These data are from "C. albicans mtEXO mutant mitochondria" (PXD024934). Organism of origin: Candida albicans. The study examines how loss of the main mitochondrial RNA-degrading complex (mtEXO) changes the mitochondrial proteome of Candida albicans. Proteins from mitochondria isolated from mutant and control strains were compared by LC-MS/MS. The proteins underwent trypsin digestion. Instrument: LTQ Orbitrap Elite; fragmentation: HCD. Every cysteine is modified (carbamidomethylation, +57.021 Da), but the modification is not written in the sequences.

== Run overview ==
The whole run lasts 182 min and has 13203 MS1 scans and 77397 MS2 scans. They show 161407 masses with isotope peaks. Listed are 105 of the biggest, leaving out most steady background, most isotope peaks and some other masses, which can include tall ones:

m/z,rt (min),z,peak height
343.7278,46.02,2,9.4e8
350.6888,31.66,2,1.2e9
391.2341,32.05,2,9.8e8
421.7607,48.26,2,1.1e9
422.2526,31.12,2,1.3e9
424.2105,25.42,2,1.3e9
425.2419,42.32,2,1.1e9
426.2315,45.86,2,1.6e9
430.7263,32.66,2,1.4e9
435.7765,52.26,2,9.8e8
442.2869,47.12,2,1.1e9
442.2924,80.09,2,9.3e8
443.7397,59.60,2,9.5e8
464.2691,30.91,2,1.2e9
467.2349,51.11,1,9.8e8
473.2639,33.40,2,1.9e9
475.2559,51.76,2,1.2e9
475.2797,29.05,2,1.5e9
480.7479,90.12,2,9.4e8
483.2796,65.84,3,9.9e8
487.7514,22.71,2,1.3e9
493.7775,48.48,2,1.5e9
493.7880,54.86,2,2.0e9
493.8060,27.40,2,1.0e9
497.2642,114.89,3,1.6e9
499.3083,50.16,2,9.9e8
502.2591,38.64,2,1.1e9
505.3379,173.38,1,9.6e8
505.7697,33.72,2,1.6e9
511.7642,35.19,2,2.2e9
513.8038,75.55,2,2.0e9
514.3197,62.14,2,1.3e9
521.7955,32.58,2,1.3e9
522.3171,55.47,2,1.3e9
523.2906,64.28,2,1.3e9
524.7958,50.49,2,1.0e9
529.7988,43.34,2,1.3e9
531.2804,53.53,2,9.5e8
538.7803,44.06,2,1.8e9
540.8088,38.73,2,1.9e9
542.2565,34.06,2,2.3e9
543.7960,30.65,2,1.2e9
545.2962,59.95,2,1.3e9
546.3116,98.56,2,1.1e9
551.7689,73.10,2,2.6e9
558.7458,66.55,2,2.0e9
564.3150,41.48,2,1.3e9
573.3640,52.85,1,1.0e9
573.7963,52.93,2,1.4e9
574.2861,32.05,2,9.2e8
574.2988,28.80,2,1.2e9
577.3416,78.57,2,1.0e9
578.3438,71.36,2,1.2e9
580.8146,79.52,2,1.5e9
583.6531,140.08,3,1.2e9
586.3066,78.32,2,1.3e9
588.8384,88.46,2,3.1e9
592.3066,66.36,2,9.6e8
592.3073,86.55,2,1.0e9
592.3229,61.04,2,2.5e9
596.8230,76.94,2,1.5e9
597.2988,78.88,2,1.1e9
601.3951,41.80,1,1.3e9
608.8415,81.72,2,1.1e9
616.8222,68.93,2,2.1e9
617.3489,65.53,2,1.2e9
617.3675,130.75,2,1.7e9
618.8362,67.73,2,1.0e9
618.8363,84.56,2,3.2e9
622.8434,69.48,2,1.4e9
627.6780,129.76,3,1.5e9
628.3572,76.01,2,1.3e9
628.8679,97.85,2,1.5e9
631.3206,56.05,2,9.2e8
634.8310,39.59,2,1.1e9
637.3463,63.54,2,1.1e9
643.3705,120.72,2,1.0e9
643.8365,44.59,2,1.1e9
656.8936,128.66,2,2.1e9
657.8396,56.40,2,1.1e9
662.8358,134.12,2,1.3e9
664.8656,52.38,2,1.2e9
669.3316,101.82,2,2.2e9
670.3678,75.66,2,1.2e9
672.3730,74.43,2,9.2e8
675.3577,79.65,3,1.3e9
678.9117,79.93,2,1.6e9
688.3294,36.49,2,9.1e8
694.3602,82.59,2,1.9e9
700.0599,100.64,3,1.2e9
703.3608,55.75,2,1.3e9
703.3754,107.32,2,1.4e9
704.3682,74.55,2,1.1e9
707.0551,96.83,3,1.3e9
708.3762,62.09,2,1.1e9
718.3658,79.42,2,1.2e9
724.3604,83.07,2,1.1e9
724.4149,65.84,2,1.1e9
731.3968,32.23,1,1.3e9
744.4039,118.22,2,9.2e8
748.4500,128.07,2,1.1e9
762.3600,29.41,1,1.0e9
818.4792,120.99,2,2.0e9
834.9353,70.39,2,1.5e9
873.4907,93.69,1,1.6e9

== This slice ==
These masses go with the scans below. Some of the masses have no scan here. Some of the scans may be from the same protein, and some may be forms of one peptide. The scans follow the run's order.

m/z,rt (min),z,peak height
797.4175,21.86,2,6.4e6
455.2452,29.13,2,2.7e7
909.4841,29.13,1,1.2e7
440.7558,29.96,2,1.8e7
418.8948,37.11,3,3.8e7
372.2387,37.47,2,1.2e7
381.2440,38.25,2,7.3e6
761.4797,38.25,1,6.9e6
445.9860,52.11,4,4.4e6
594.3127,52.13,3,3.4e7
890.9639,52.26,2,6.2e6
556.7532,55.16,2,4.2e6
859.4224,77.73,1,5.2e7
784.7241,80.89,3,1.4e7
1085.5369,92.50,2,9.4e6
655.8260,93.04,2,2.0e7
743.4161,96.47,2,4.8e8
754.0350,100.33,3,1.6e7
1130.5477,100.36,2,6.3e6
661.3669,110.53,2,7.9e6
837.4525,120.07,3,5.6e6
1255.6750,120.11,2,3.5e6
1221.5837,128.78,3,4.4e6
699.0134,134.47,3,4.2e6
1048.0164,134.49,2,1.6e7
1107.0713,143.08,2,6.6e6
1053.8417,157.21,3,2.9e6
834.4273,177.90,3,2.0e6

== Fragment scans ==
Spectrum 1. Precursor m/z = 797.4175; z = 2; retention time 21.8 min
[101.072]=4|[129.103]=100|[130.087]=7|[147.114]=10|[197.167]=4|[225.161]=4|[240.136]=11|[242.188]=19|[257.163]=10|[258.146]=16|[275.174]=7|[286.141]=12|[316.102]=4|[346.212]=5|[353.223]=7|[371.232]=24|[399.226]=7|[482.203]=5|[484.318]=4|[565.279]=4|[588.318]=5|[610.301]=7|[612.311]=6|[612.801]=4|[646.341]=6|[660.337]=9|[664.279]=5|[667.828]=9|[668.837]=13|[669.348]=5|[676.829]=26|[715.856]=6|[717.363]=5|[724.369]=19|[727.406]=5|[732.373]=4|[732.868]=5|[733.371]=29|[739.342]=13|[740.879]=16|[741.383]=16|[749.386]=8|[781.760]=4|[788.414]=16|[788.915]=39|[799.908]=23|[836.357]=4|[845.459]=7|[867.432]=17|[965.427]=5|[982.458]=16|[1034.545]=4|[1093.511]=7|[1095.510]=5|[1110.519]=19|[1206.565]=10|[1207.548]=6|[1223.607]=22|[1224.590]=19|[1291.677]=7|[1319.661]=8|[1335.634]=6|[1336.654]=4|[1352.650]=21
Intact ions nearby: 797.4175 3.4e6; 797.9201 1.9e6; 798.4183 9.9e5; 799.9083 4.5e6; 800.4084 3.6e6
Annotation: no assignments
Suggested sequence: not identified

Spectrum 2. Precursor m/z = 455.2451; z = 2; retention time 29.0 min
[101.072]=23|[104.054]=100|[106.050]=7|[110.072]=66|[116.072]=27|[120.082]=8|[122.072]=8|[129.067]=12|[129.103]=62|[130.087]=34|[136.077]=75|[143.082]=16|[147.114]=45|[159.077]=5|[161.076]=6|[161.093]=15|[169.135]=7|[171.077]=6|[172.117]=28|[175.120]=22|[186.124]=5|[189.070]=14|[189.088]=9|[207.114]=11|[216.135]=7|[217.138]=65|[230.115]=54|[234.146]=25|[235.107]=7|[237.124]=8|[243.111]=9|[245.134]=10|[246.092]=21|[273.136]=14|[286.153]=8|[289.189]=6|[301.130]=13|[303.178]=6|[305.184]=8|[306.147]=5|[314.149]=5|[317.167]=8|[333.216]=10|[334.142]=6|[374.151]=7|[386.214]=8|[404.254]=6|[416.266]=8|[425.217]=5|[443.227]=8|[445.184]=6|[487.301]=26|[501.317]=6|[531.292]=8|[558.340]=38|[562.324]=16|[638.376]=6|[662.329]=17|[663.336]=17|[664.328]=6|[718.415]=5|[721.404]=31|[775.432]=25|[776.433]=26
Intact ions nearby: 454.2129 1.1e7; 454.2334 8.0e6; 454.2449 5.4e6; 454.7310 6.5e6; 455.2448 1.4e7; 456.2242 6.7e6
Annotation:
175.12 y1
303.18 y2
416.27 y3
487.30 y4
558.34 y5
721.40 y6
189.09 b2
286.15 y2-NH3
171.08 b2-H2O
334.14 b3-H2O
161.09 a2
306.15 internal YAA
101.07 imm(Q)
136.08 imm(Y)
Suggested sequence: STYAAIQR
Probability correct: 99%

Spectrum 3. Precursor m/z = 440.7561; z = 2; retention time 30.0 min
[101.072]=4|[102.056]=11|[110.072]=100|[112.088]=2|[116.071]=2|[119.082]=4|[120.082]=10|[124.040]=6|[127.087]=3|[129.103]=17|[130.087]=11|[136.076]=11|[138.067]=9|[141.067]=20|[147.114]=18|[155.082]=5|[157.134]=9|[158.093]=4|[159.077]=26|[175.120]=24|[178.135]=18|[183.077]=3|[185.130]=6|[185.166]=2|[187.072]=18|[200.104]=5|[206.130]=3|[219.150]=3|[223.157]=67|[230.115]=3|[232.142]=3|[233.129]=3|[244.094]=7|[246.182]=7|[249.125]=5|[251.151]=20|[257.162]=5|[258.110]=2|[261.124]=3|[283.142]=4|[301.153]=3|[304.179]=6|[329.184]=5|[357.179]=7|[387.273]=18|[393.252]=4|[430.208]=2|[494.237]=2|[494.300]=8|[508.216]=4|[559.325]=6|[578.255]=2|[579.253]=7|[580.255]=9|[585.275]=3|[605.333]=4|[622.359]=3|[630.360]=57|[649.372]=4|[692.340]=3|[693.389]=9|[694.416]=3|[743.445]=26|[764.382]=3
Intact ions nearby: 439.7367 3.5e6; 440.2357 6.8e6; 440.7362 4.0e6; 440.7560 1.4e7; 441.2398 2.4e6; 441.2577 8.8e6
Annotation:
175.12 y1
387.27 y3
559.33 y5
630.36 y6
743.45 y7
251.15 b2
494.24 b5
158.09 y1-NH3
257.16 y2-NH3
304.18 b3-H2O
223.16 a2
157.13 internal IA-CO
185.13 internal IA
244.09 internal AGD
357.18 internal IAGD
110.07 imm(H)
112.09 imm(R-NH3)
Suggested sequence: HIAGDLVR
Probability correct: 98%

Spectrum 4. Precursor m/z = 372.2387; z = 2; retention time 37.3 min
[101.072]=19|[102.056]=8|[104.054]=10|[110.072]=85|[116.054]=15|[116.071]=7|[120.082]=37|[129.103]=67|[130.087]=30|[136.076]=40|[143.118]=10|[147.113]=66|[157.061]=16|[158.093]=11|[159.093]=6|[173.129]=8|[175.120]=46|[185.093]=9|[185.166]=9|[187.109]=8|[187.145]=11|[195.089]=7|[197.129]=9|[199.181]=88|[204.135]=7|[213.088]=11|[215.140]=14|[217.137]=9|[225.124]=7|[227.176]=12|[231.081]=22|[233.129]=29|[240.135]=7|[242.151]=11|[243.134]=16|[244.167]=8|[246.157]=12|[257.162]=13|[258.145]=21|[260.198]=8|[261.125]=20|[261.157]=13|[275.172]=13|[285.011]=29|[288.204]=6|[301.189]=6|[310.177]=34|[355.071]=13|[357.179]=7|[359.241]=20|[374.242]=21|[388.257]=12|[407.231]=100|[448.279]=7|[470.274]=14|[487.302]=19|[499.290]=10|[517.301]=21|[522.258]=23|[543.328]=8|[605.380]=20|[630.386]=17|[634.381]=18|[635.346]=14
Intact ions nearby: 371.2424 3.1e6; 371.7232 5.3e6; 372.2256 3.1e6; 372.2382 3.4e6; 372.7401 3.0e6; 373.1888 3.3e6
Annotation:
147.11 y1
204.14 y2
388.26 y4
517.30 y5
630.39 y6
227.18 b2
129.10 y1-H2O
130.09 y1-NH3
187.11 y2-NH3
499.29 y5-H2O
199.18 a2
242.15 internal ALG
102.06 imm(E)
Suggested sequence: LIEALGK
Probability correct: 90%
Lower-ranked matches: LLAEGLK [5%]
More than one sequence is compatible with the scan.

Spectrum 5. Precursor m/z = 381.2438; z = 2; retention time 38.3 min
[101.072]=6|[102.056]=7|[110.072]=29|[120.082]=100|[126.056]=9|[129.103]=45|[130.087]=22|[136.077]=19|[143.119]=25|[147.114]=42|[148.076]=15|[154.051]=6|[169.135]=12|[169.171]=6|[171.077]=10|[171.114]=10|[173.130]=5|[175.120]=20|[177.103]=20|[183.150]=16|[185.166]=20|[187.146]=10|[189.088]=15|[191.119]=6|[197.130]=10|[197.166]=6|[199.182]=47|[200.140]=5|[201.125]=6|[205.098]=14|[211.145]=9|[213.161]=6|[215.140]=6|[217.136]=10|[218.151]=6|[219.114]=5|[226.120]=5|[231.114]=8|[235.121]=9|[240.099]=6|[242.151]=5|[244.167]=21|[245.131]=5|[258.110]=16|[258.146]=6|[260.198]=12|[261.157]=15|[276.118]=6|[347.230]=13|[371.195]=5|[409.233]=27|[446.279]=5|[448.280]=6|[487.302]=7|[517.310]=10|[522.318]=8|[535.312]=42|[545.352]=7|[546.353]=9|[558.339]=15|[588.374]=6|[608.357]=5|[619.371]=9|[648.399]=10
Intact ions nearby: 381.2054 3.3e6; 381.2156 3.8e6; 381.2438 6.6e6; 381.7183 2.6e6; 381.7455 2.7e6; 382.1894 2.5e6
Annotation:
147.11 y1
260.20 y2
347.23 y3
448.28 y4
535.31 y5
648.40 y6
129.10 y1-H2O
130.09 y1-NH3
199.18 a2
258.11 internal STS-H2O
276.12 internal STS
Suggested sequence: LISTSLK
Probability correct: 95%

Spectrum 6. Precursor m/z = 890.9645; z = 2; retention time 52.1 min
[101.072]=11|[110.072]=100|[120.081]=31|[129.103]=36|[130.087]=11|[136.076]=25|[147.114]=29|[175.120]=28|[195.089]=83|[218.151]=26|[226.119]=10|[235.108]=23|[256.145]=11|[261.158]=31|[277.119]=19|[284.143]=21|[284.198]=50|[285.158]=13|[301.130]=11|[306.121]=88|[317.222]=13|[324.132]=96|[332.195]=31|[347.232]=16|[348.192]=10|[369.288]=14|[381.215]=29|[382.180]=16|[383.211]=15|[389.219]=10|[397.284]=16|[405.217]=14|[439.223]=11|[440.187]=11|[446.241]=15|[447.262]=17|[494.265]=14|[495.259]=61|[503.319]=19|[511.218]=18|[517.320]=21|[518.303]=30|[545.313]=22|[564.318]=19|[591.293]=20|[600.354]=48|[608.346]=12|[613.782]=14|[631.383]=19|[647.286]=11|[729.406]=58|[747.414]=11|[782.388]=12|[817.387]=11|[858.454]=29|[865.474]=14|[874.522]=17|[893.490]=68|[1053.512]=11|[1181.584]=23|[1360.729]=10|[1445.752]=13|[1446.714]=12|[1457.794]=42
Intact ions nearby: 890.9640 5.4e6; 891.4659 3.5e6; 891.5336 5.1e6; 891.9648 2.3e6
Annotation:
147.11 y1
218.15 y2
317.22 y3
600.35 y5
865.47 y7
1360.73 y12
1457.79 y13
729.41 y13^2+
195.09 b2
324.13 b3
647.29 b6
817.39 b8
1053.51 b10
1181.58 b11
591.29 b11^2+
782.39 b14^2+
129.10 y1-H2O
130.09 y1-NH3
306.12 b3-H2O
1446.71 b13-H2O
226.12 internal QP
256.15 internal PW-CO
284.14 internal PW
383.21 internal PWV
494.27 internal PPEAV
101.07 imm(Q)
110.07 imm(H)
Suggested sequence: HGEPPEAVVHQPWVAK
Probability correct: 99%

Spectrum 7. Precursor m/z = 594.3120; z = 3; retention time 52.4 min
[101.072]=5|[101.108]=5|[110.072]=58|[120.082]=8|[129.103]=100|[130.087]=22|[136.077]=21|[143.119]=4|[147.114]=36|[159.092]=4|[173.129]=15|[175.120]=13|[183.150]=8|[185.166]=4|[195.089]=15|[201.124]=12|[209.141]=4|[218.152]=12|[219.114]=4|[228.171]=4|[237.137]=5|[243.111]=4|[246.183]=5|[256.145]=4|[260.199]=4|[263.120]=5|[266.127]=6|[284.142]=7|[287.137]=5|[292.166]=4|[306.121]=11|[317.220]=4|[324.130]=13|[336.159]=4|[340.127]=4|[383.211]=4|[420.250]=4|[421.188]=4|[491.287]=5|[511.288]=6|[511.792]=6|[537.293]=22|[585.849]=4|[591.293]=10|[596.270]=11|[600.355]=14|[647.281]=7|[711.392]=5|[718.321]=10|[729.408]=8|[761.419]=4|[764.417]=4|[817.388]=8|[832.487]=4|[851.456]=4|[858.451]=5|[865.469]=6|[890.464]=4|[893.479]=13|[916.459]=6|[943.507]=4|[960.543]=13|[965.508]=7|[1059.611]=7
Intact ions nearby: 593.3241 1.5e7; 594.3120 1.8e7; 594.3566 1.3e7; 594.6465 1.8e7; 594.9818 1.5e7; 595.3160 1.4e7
The same neutral mass as scan 6, in a different charge state and at about the same time. Recurring here: scan 6's b8, b11^2+, y1, y2, y3, y5, y7 and y13^2+.
Annotation:
147.11 y1
218.15 y2
317.22 y3
600.36 y5
865.47 y7
729.41 y13^2+
195.09 b2
324.13 b3
421.19 b4
647.28 b6
718.32 b7
817.39 b8
916.46 b9
591.29 b11^2+
129.10 y1-H2O
130.09 y1-NH3
201.12 y2-NH3
292.17 y5-NH3^2+
711.39 y6-NH3
306.12 b3-H2O
209.14 internal VH-CO
237.14 internal VH
256.15 internal PW-CO
266.13 internal HQ
284.14 internal PW
383.21 internal PWV
101.07 imm(Q)
101.11 imm(K)
110.07 imm(H)
159.09 imm(W)
Suggested sequence: HGEPPEAVVHQPWVAK
Probability correct: 99%
Looks chimeric with: KVQDILASSVK [z=2] - b2 228.17, y2 246.18, y4 420.25, y5 491.29, y8 832.49, y9 960.54, y10 1059.61

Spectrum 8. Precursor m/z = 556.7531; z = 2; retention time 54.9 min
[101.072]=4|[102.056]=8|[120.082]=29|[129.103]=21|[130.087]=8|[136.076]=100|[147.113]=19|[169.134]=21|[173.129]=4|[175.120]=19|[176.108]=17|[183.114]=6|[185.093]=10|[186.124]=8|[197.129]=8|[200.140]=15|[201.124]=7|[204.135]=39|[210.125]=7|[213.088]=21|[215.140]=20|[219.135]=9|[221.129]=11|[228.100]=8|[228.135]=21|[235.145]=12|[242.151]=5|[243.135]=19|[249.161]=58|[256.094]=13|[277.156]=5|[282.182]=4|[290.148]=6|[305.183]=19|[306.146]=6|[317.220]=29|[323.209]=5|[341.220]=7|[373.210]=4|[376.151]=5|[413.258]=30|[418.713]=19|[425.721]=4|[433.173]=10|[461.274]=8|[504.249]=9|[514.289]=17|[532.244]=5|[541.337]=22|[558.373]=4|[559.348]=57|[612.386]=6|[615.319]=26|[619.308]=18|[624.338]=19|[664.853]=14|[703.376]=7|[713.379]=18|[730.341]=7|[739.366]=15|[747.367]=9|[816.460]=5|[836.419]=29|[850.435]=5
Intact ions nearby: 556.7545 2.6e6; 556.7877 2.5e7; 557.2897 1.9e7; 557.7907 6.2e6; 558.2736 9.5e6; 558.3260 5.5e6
Annotation:
147.11 y1
129.10 y1-H2O
130.09 y1-NH3
102.06 a1
120.08 imm(F)
Suggested sequence: EAEFELSCK
Probability correct: 60%

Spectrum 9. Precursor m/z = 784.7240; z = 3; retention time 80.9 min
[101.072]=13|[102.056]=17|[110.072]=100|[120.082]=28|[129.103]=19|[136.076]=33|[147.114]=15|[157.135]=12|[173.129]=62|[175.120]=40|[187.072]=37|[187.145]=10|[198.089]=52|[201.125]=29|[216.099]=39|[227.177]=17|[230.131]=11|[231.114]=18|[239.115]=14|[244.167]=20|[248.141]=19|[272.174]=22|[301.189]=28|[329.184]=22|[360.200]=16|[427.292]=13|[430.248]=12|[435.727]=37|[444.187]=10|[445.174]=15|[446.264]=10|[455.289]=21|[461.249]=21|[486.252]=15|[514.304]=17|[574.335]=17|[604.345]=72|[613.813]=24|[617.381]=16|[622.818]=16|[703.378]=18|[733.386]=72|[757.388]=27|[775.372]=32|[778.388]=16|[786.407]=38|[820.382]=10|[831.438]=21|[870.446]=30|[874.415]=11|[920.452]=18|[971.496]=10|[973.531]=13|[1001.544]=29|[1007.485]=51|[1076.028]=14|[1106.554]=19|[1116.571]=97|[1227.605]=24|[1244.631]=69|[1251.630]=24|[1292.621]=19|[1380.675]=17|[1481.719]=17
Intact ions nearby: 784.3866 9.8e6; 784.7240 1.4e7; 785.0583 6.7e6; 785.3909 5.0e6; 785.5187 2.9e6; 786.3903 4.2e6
Annotation:
175.12 y1
604.35 y6
733.39 y7
870.45 y8
435.73 y8^2+
971.50 y9
486.25 y9^2+
1076.03 y19^2+
201.13 b2
617.38 b5
973.53 b9
1251.63 b11
1380.68 b12
1481.72 b13
874.42 b15^2+
173.13 a2
778.39 prec-H2O^3+
329.18 internal GGLT
102.06 imm(E)
110.07 imm(H)
120.08 imm(F)
136.08 imm(Y)
Suggested sequence: SIFLRPGAMYDETHEGGLTTR at M+1
Probability correct: 90%

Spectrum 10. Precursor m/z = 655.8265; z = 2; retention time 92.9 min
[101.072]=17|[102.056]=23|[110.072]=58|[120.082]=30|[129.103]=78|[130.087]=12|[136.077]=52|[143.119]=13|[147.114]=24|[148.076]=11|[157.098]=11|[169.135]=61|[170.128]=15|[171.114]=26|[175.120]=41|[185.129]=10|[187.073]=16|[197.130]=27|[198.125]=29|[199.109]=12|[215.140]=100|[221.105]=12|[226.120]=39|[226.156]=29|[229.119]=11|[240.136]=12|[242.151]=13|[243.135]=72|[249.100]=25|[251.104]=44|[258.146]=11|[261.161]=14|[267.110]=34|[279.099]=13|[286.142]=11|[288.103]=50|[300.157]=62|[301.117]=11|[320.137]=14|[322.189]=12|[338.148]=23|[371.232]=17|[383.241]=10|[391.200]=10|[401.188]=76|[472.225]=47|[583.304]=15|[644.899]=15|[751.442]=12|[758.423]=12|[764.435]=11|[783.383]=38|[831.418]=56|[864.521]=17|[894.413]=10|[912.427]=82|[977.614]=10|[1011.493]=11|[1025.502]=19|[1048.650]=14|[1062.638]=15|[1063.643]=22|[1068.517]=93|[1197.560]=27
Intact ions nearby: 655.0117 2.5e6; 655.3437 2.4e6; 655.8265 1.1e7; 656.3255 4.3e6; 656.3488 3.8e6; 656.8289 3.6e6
Annotation:
175.12 y1
322.19 y2
583.30 y4
783.38 y6
912.43 y7
1011.49 y8
1068.52 y9
1197.56 y10
243.14 b2
300.16 b3
894.41 y7-H2O
215.14 a2
286.14 internal EGV
102.06 imm(E)
120.08 imm(F)
Suggested sequence: IEGVEEANFFR
Probability correct: 99%

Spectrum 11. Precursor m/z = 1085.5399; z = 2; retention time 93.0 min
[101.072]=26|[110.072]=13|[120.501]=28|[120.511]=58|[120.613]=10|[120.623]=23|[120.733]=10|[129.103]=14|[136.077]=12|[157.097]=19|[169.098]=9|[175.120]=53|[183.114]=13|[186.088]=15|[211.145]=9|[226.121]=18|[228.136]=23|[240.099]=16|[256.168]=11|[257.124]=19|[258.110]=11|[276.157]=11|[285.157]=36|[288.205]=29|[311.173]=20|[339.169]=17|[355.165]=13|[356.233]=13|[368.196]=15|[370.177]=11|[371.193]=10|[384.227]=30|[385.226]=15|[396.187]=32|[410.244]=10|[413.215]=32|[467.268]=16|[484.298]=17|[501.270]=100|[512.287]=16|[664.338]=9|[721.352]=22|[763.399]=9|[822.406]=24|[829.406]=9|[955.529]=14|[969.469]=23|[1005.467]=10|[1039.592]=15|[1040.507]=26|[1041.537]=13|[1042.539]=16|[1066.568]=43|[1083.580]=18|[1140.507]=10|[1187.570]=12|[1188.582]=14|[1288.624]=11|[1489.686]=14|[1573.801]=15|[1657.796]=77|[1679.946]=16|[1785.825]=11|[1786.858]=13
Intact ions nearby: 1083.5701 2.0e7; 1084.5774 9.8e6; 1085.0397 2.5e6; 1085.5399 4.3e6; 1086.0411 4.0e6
Annotation:
276.16 y2
501.27 y4
664.34 y5
721.35 y6
822.41 y7
969.47 y8
1040.51 y9
1187.57 y10
1288.62 y11
1489.69 y13
1657.80 y15
829.41 y15^2+
1785.83 y17
157.10 b2
256.17 b3
384.23 b4
512.29 b6
129.10 a2
356.23 a4
226.12 internal GAP
257.12 internal QGA
285.16 internal GVQ
355.17 internal PQE
370.18 internal PASN
101.07 imm(Q)
136.08 imm(Y)
1188.58 y10 13C
Suggested sequence: VGVQGAPASNTFAFTGYPQEK at M+1
Probability correct: 99%

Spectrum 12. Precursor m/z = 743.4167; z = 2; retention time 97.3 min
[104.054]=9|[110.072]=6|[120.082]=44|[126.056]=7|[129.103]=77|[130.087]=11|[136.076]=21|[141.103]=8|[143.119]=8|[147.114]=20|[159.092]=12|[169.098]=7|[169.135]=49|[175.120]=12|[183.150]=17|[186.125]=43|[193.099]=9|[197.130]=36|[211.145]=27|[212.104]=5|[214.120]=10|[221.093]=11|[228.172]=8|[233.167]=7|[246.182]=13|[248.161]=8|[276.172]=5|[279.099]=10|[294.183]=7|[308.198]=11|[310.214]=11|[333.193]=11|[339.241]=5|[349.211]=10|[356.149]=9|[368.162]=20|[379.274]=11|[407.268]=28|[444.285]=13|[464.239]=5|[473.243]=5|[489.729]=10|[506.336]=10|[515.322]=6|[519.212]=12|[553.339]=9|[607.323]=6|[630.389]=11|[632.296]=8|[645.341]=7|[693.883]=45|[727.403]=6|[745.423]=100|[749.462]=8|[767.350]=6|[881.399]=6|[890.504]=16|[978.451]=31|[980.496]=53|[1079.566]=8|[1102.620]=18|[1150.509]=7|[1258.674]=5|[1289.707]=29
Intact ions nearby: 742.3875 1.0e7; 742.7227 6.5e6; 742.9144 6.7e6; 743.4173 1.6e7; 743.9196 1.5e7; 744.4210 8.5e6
Annotation:
147.11 y1
248.16 y2
349.21 y3
980.50 y8
1079.57 y9
1289.71 y11
693.88 y12^2+
197.13 b2
294.18 b3
407.27 b4
506.34 b5
129.10 y1-H2O
130.09 y1-NH3
444.29 y4-H2O
276.17 b3-H2O
169.14 a2
379.27 a4
308.20 internal PPL
310.21 internal PLV
356.15 internal PEE
519.21 internal PEEY
632.30 internal PEEYI
136.08 imm(Y)
Suggested sequence: VPPLVPEEYITTK
Probability correct: 99%

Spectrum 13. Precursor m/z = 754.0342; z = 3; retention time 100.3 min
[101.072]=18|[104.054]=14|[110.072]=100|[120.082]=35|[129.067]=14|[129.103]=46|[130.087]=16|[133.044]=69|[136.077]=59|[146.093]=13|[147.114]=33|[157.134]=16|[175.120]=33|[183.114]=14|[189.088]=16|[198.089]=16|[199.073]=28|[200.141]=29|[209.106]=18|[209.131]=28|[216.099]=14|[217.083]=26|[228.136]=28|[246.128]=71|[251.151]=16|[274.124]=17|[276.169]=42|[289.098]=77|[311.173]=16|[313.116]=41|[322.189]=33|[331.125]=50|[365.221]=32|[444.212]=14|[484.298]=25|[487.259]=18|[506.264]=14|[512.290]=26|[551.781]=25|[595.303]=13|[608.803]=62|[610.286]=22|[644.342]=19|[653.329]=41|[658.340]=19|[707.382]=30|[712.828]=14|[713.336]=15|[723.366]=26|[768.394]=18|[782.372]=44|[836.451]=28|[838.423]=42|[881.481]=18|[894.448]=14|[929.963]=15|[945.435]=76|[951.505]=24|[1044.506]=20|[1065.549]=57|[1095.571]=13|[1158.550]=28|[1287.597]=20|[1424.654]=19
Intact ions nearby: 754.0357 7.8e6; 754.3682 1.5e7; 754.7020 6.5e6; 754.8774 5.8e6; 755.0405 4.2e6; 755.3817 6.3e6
Annotation:
175.12 y1
276.17 y2
506.26 y4
653.33 y5
782.37 y6
945.44 y7
1044.51 y8
1158.55 y9
1287.60 y10
1424.65 y11
712.83 y11^2+
894.45 y14^2+
929.96 y15^2+
129.07 b2
289.10 b3
610.29 b6
723.37 b7
836.45 b8
487.26 b9^2+
551.78 b10^2+
608.80 b11^2+
658.34 b12^2+
101.07 a2
209.11 internal AH
246.13 internal CI-CO
251.15 internal HL
274.12 internal CI
322.19 internal IAH
110.07 imm(H)
120.08 imm(F)
133.04 imm(C(cam))
136.08 imm(Y)
Suggested sequence: AGCIAHLIHENVYEFTETR
Probability correct: 99%
Looks chimeric with: DTNINLMTNTMIK [z=2] - y1 147.11, b2 217.08, b3 331.13, b4 444.21, y6 707.38, y7 838.42, y8 951.51, y9 1065.55

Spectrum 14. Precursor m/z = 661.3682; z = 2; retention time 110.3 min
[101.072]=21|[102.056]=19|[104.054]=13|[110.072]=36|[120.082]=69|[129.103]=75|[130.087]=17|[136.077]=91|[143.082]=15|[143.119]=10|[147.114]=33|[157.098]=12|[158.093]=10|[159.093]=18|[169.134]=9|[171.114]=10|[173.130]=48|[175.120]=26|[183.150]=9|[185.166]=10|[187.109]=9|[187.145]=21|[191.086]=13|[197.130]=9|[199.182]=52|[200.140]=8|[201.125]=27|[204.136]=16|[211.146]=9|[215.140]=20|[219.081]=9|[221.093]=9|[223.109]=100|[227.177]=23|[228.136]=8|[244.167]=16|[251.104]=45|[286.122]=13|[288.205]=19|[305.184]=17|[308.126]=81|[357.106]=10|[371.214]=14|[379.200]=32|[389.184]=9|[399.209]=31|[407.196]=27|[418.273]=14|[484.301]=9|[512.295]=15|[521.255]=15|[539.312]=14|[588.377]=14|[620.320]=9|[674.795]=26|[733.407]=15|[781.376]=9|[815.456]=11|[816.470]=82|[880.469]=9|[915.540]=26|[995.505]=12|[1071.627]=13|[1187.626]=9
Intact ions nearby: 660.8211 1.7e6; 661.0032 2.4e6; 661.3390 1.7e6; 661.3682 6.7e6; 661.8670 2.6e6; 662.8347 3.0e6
Annotation:
147.11 y1
204.14 y2
305.18 y3
418.27 y4
588.38 y6
816.47 y8
915.54 y9
1071.63 y11
251.10 b2
308.13 b3
407.20 b4
129.10 y1-H2O
130.09 y1-NH3
187.11 y2-NH3
389.18 b4-H2O
223.11 a2
379.20 a4
143.12 internal GL-CO
157.10 internal GV
169.13 internal VP-CO
171.11 internal GL
187.15 internal IT-CO
197.13 internal VP
199.18 internal LI-CO
215.14 internal IT
221.09 internal YG
227.18 internal LI
286.12 internal PMG
399.21 internal PMGL
512.30 internal PMGLI
104.05 imm(M)
136.08 imm(Y)
Suggested sequence: SYGVVPMGLITGK
Probability correct: 99%

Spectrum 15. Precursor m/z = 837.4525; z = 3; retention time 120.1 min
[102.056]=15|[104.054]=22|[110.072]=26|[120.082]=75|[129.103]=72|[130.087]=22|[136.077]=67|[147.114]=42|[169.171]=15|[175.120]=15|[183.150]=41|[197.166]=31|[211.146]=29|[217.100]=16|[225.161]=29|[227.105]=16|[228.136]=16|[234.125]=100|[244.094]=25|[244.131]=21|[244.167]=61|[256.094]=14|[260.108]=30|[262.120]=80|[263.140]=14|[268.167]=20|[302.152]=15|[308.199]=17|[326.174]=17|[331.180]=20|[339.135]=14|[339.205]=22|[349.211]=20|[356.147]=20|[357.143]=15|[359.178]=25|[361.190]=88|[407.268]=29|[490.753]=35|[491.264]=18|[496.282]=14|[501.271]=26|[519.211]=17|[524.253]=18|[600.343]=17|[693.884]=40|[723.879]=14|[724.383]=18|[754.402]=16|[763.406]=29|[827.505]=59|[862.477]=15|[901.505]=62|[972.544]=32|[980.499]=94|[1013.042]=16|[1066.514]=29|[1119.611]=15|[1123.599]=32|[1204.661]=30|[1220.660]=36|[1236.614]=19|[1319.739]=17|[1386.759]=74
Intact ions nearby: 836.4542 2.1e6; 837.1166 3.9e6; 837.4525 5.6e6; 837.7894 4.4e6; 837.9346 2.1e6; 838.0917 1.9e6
Annotation:
147.11 y1
349.21 y3
754.40 y6
980.50 y8
490.75 y8^2+
1386.76 y12
693.88 y12^2+
262.12 b2
361.19 b3
524.25 b4
129.10 y1-H2O
130.09 y1-NH3
234.13 a2
183.15 internal PL-CO
211.15 internal PL
227.11 internal PE
244.13 internal DK
263.14 internal VY
308.20 internal PPL
326.17 internal VPE
356.15 internal PEE
407.27 internal VPPL
519.21 internal PEEY
102.06 imm(E)
120.08 imm(F)
136.08 imm(Y)
Suggested sequence: NFVYVSADKVPPLVPEEYITTK at M+1
Probability correct: 90%

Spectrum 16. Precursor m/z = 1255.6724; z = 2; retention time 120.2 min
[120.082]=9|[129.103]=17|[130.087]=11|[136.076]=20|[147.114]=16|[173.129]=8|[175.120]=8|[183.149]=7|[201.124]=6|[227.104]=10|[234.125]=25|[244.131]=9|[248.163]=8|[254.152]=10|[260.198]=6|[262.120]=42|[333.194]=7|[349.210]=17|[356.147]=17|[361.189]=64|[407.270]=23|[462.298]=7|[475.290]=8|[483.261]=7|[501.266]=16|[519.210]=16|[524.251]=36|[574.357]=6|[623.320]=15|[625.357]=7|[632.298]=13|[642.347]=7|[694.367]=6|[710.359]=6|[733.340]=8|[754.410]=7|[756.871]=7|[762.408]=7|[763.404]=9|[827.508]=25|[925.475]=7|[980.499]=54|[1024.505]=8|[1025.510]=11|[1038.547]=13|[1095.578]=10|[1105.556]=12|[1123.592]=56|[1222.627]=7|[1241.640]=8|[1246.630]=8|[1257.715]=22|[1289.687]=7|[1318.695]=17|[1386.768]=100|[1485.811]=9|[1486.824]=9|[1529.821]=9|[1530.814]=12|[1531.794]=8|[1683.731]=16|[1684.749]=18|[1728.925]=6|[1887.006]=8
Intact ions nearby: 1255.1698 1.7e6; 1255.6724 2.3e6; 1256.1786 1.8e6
Annotation:
147.11 y1
248.16 y2
349.21 y3
462.30 y4
625.36 y5
754.41 y6
980.50 y8
1289.69 y11
1386.77 y12
1485.81 y13
1728.93 y15
1887.01 y17
262.12 b2
361.19 b3
524.25 b4
623.32 b5
710.36 b6
1024.51 b9
1123.59 b10
1529.82 b14
129.10 y1-H2O
130.09 y1-NH3
1105.56 b10-H2O
234.13 a2
333.19 a3
1246.63 prec-NH3^2+
227.10 internal PE
244.13 internal DK
356.15 internal PEE
407.27 internal VPPL
519.21 internal PEEY
632.30 internal PEEYI
733.34 internal PEEYIT
120.08 imm(F)
136.08 imm(Y)
1025.51 b9 13C
1486.82 y13 13C
1530.81 b14 13C
Suggested sequence: NFVYVSADKVPPLVPEEYITTK at M+1
Probability correct: 99%

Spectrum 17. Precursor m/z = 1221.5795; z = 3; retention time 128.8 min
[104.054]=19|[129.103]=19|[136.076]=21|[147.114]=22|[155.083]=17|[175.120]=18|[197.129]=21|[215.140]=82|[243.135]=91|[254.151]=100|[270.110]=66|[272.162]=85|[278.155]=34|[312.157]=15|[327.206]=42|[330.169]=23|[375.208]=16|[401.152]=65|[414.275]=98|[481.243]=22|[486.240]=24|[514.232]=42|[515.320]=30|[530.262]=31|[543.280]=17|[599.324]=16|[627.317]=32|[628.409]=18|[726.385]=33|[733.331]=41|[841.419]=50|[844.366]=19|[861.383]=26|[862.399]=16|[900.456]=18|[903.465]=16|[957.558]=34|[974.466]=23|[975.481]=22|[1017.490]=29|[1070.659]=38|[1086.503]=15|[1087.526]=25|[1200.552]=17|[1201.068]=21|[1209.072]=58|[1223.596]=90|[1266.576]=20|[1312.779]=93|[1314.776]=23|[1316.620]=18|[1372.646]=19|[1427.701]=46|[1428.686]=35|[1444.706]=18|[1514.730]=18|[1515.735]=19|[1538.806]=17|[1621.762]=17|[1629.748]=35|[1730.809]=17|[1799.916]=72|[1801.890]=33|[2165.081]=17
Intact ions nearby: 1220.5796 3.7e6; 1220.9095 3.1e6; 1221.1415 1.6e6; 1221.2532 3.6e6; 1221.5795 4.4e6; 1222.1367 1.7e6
Annotation:
147.11 y1
481.24 y4
733.33 y6
861.38 y7
974.47 y8
1629.75 y14
1730.81 y15
1316.62 y24^2+
215.14 b2
272.16 b3
1427.70 b14
1514.73 b15
129.10 y1-H2O
844.37 y7-NH3
1200.55 y22-H2O^2+
197.13 b2-H2O
254.15 b3-H2O
270.11 internal PGD
312.16 internal VDP
330.17 internal SEL
401.15 internal MPGD
514.23 internal PGDMI
627.32 internal PGDMIL
104.05 imm(M)
136.08 imm(Y)
1515.74 b15 13C
Suggested sequence: ITGMPGDMILVDPSSSSELTN[Deamidated]SPNEIIQHDGYNK at M+2
Probability correct: 40%
Lower-ranked matches: ITGMPGDMILVDPSSSSELTNSPNEIIQHDGYNK at M+3 [40%]; ITGMPGDMILVDPSSSSELTNSPN[Deamidated]EIIQHDGYNK at M+2 [10%]
Deamidation and a 13C precursor both add about 1 Da.

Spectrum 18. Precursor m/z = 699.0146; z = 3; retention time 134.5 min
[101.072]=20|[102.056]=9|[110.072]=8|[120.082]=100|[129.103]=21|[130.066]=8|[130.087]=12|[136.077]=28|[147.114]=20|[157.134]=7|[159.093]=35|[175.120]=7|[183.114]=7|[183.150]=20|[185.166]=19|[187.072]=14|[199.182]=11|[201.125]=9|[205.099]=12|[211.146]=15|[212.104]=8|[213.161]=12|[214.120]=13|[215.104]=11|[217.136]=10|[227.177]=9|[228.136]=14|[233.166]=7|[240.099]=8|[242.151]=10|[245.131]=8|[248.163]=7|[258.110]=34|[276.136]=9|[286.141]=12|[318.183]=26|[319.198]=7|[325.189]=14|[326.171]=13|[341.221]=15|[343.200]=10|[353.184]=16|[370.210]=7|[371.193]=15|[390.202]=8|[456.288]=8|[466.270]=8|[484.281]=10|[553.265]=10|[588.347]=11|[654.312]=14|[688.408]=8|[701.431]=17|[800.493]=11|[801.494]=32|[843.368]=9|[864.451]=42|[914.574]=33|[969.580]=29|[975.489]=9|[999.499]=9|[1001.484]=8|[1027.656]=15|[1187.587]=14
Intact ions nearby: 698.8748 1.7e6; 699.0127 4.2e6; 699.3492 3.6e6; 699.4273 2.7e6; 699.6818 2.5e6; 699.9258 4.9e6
Annotation:
147.11 y1
390.20 y3
553.27 y4
654.31 y5
864.45 y7
214.12 b2
843.37 b7
129.10 y1-H2O
130.09 y1-NH3
975.49 y8-NH3
101.07 imm(Q)
102.06 imm(E)
120.08 imm(F)
136.08 imm(Y)
159.09 imm(W)
Suggested sequence: VNWEQADIFQPLTYQDK
Probability correct: 90%
Looks chimeric with: EGALLIIQQLATK [z=2] - b2 187.07, y2 248.16, b3 258.11, y3 319.20, b4 371.19, b5 484.28, y6 688.41, y8 914.57, y9 1027.66

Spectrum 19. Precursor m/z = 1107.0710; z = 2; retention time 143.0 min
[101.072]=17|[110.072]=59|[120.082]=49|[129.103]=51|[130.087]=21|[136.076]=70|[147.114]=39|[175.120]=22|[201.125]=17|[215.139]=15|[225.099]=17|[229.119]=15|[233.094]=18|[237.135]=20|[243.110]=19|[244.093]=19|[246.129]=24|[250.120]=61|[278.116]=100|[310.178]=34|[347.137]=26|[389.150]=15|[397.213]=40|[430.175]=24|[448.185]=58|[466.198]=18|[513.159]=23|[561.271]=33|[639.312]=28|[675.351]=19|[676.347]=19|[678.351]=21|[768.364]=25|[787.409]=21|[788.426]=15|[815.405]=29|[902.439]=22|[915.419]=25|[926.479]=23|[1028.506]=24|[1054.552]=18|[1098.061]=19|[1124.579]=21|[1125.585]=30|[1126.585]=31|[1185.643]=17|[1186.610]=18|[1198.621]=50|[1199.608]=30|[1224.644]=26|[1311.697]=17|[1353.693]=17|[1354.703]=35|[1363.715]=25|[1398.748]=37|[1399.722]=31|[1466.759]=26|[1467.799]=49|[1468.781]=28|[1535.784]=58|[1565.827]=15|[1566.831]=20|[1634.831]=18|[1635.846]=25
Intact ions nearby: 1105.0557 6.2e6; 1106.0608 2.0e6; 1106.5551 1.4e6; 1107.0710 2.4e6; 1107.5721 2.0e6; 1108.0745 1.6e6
Annotation:
147.11 y1
310.18 y2
397.21 y3
639.31 y5
768.36 y6
915.42 y7
1028.51 y8
1198.62 y10
1311.70 y11
1398.75 y12
1535.78 y13
1634.83 y14
278.12 b2
466.20 b4
678.35 b6
815.41 b7
902.44 b8
1185.64 b11
129.10 y1-H2O
130.09 y1-NH3
1124.58 y9-NH3
347.14 b3-H2O
448.19 b4-H2O
561.27 b5-H2O
1054.55 b10-H2O
250.12 a2
787.41 a7
1098.06 prec-H2O^2+
201.13 internal SI
215.14 internal TI
225.10 internal HS
237.14 internal VH
243.11 internal NQ
244.09 internal EN
101.07 imm(Q)
110.07 imm(H)
120.08 imm(F)
136.08 imm(Y)
1125.59 y9-NH3 13C
1126.59 y9-NH3 13C2
1635.85 y14 13C
Suggested sequence: NYSTIVHSIGILFENQSYK
Probability correct: 99%

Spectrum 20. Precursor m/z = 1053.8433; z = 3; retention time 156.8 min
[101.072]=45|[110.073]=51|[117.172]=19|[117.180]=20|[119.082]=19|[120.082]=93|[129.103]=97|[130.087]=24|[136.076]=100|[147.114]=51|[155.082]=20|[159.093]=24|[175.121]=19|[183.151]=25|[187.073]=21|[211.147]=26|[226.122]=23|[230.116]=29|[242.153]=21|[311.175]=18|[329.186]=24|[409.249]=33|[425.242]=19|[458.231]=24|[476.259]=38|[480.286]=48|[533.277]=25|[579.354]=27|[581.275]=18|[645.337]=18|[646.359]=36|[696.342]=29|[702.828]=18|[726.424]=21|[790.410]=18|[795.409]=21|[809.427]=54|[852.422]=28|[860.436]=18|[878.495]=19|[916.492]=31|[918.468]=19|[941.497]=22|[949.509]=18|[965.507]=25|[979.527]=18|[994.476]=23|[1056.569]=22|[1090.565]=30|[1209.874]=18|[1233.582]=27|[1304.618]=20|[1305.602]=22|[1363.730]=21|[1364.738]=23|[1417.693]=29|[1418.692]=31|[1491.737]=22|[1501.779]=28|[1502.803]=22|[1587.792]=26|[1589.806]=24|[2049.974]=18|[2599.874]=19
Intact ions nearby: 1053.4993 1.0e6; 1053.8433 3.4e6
Annotation:
147.11 y1
1233.58 y11
1304.62 y12
1417.69 y13
129.10 y1-H2O
130.09 y1-NH3
101.07 imm(Q)
120.08 imm(F)
1418.69 y13 13C
Suggested sequence: KAM[Oxidation]NSNFNFLSDIQNLANNIMGSNPMQK at M+2
Probability correct: 55%
Lower-ranked matches: TQLDPSSVFEQFDYPSLNSSPWQVSTAK at M+1 [15%]
More than one sequence is compatible with the scan.

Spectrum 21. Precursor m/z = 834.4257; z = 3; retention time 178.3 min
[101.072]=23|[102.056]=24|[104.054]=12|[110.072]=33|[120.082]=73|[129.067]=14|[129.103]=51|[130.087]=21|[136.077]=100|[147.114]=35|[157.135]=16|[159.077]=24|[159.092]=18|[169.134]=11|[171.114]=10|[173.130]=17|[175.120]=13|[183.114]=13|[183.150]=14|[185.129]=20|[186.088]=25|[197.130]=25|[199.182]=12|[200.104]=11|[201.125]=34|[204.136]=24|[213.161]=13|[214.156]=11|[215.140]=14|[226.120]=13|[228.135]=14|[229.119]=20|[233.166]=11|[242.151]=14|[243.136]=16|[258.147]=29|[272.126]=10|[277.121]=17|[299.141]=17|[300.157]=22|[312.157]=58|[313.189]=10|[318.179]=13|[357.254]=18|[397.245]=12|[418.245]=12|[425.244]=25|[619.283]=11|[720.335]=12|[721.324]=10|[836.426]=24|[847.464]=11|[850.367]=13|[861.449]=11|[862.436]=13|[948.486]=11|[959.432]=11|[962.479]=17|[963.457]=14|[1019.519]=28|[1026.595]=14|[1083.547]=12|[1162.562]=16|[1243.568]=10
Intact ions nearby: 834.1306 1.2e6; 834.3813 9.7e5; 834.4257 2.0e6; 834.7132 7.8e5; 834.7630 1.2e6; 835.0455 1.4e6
Annotation: no assignments
Suggested sequence: no confident match

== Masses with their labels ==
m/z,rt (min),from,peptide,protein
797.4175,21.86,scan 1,unlabelled,-
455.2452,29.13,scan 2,STYAAIQR,Ubiquinone biosynthesis protein (A0A1D8PQJ9)
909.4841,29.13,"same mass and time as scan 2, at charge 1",STYAAIQR,Ubiquinone biosynthesis protein (A0A1D8PQJ9)
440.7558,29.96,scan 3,HIAGDLVR,Ubiquinone biosynthesis protein (A0A1D8PQJ9)
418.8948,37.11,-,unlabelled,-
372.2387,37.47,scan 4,LIEALGK,EGD1
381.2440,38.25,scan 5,LISTSLK,AN1-type domain-containing protein (A0A1D8PD55)
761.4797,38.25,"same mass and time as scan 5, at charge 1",LISTSLK,AN1-type domain-containing protein (A0A1D8PD55)
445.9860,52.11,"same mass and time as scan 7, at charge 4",HGEPPEAVVHQPWVAK,Ubiquinone biosynthesis protein (A0A1D8PQJ9)
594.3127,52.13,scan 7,HGEPPEAVVHQPWVAK,Ubiquinone biosynthesis protein (A0A1D8PQJ9)
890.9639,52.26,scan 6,HGEPPEAVVHQPWVAK,Ubiquinone biosynthesis protein (A0A1D8PQJ9)
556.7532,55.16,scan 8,EAEFELSCK (uncertain),"Ubiquinone biosynthesis protein (A0A1D8PQJ9), if the peptide is right"
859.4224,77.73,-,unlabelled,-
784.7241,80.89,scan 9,SIFLRPGAMYDETHEGGLTTR at M+1,Ubiquinone biosynthesis protein (A0A1D8PQJ9)
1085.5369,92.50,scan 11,VGVQGAPASNTFAFTGYPQEK at M+1,EGD1
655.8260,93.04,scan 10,IEGVEEANFFR,EGD1
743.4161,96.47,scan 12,VPPLVPEEYITTK,Ubiquinone biosynthesis protein (A0A1D8PQJ9)
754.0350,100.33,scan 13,AGCIAHLIHENVYEFTETR,IMP1
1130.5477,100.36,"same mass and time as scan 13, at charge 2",AGCIAHLIHENVYEFTETR,IMP1
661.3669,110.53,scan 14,SYGVVPMGLITGK,IMP1
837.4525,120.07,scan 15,NFVYVSADKVPPLVPEEYITTK at M+1,Ubiquinone biosynthesis protein (A0A1D8PQJ9)
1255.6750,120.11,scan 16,NFVYVSADKVPPLVPEEYITTK at M+1,Ubiquinone biosynthesis protein (A0A1D8PQJ9)
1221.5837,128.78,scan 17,ITGMPGDMILVDPSSSSELTN[Deamidated]SPNEIIQHDGYNK at M+2 (uncertain),IMP1
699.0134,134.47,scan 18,VNWEQADIFQPLTYQDK,Ubiquinone biosynthesis protein (A0A1D8PQJ9)
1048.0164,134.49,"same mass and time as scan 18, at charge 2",VNWEQADIFQPLTYQDK,Ubiquinone biosynthesis protein (A0A1D8PQJ9)
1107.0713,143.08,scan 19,NYSTIVHSIGILFENQSYK,Ubiquinone biosynthesis protein (A0A1D8PQJ9)
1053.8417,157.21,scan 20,KAM[Oxidation]NSNFNFLSDIQNLANNIMGSNPMQK at M+2 (uncertain),"Ubiquinone biosynthesis protein (A0A1D8PQJ9), if the peptide is right"
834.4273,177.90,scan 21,unlabelled,-

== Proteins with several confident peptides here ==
- Scans 2, 3, 6, 7, 9, 12, 15, 16, 18 and 19: 8 peptides of Ubiquinone biosynthesis protein (CAALFM_C700300WA, A0A1D8PQJ9). These scans cover residues 35-67, 70-88, 121-128, 148-169, 184-204 and 225-232 of its 266 residues. Scans 8 and 20 may belong here too.
- Scans 4, 10 and 11: 3 peptides of Nascent polypeptide-associated complex subunit beta (EGD1, Q59TU0). These scans cover residues 39-45, 51-61 and 72-92 of its 157 residues.
- Scans 13, 14 and 17: 3 peptides of Mitochondrial inner membrane protease subunit (IMP1, Q5AHZ1). These scans cover residues 20-38, 87-120 and 144-156 of its 183 residues.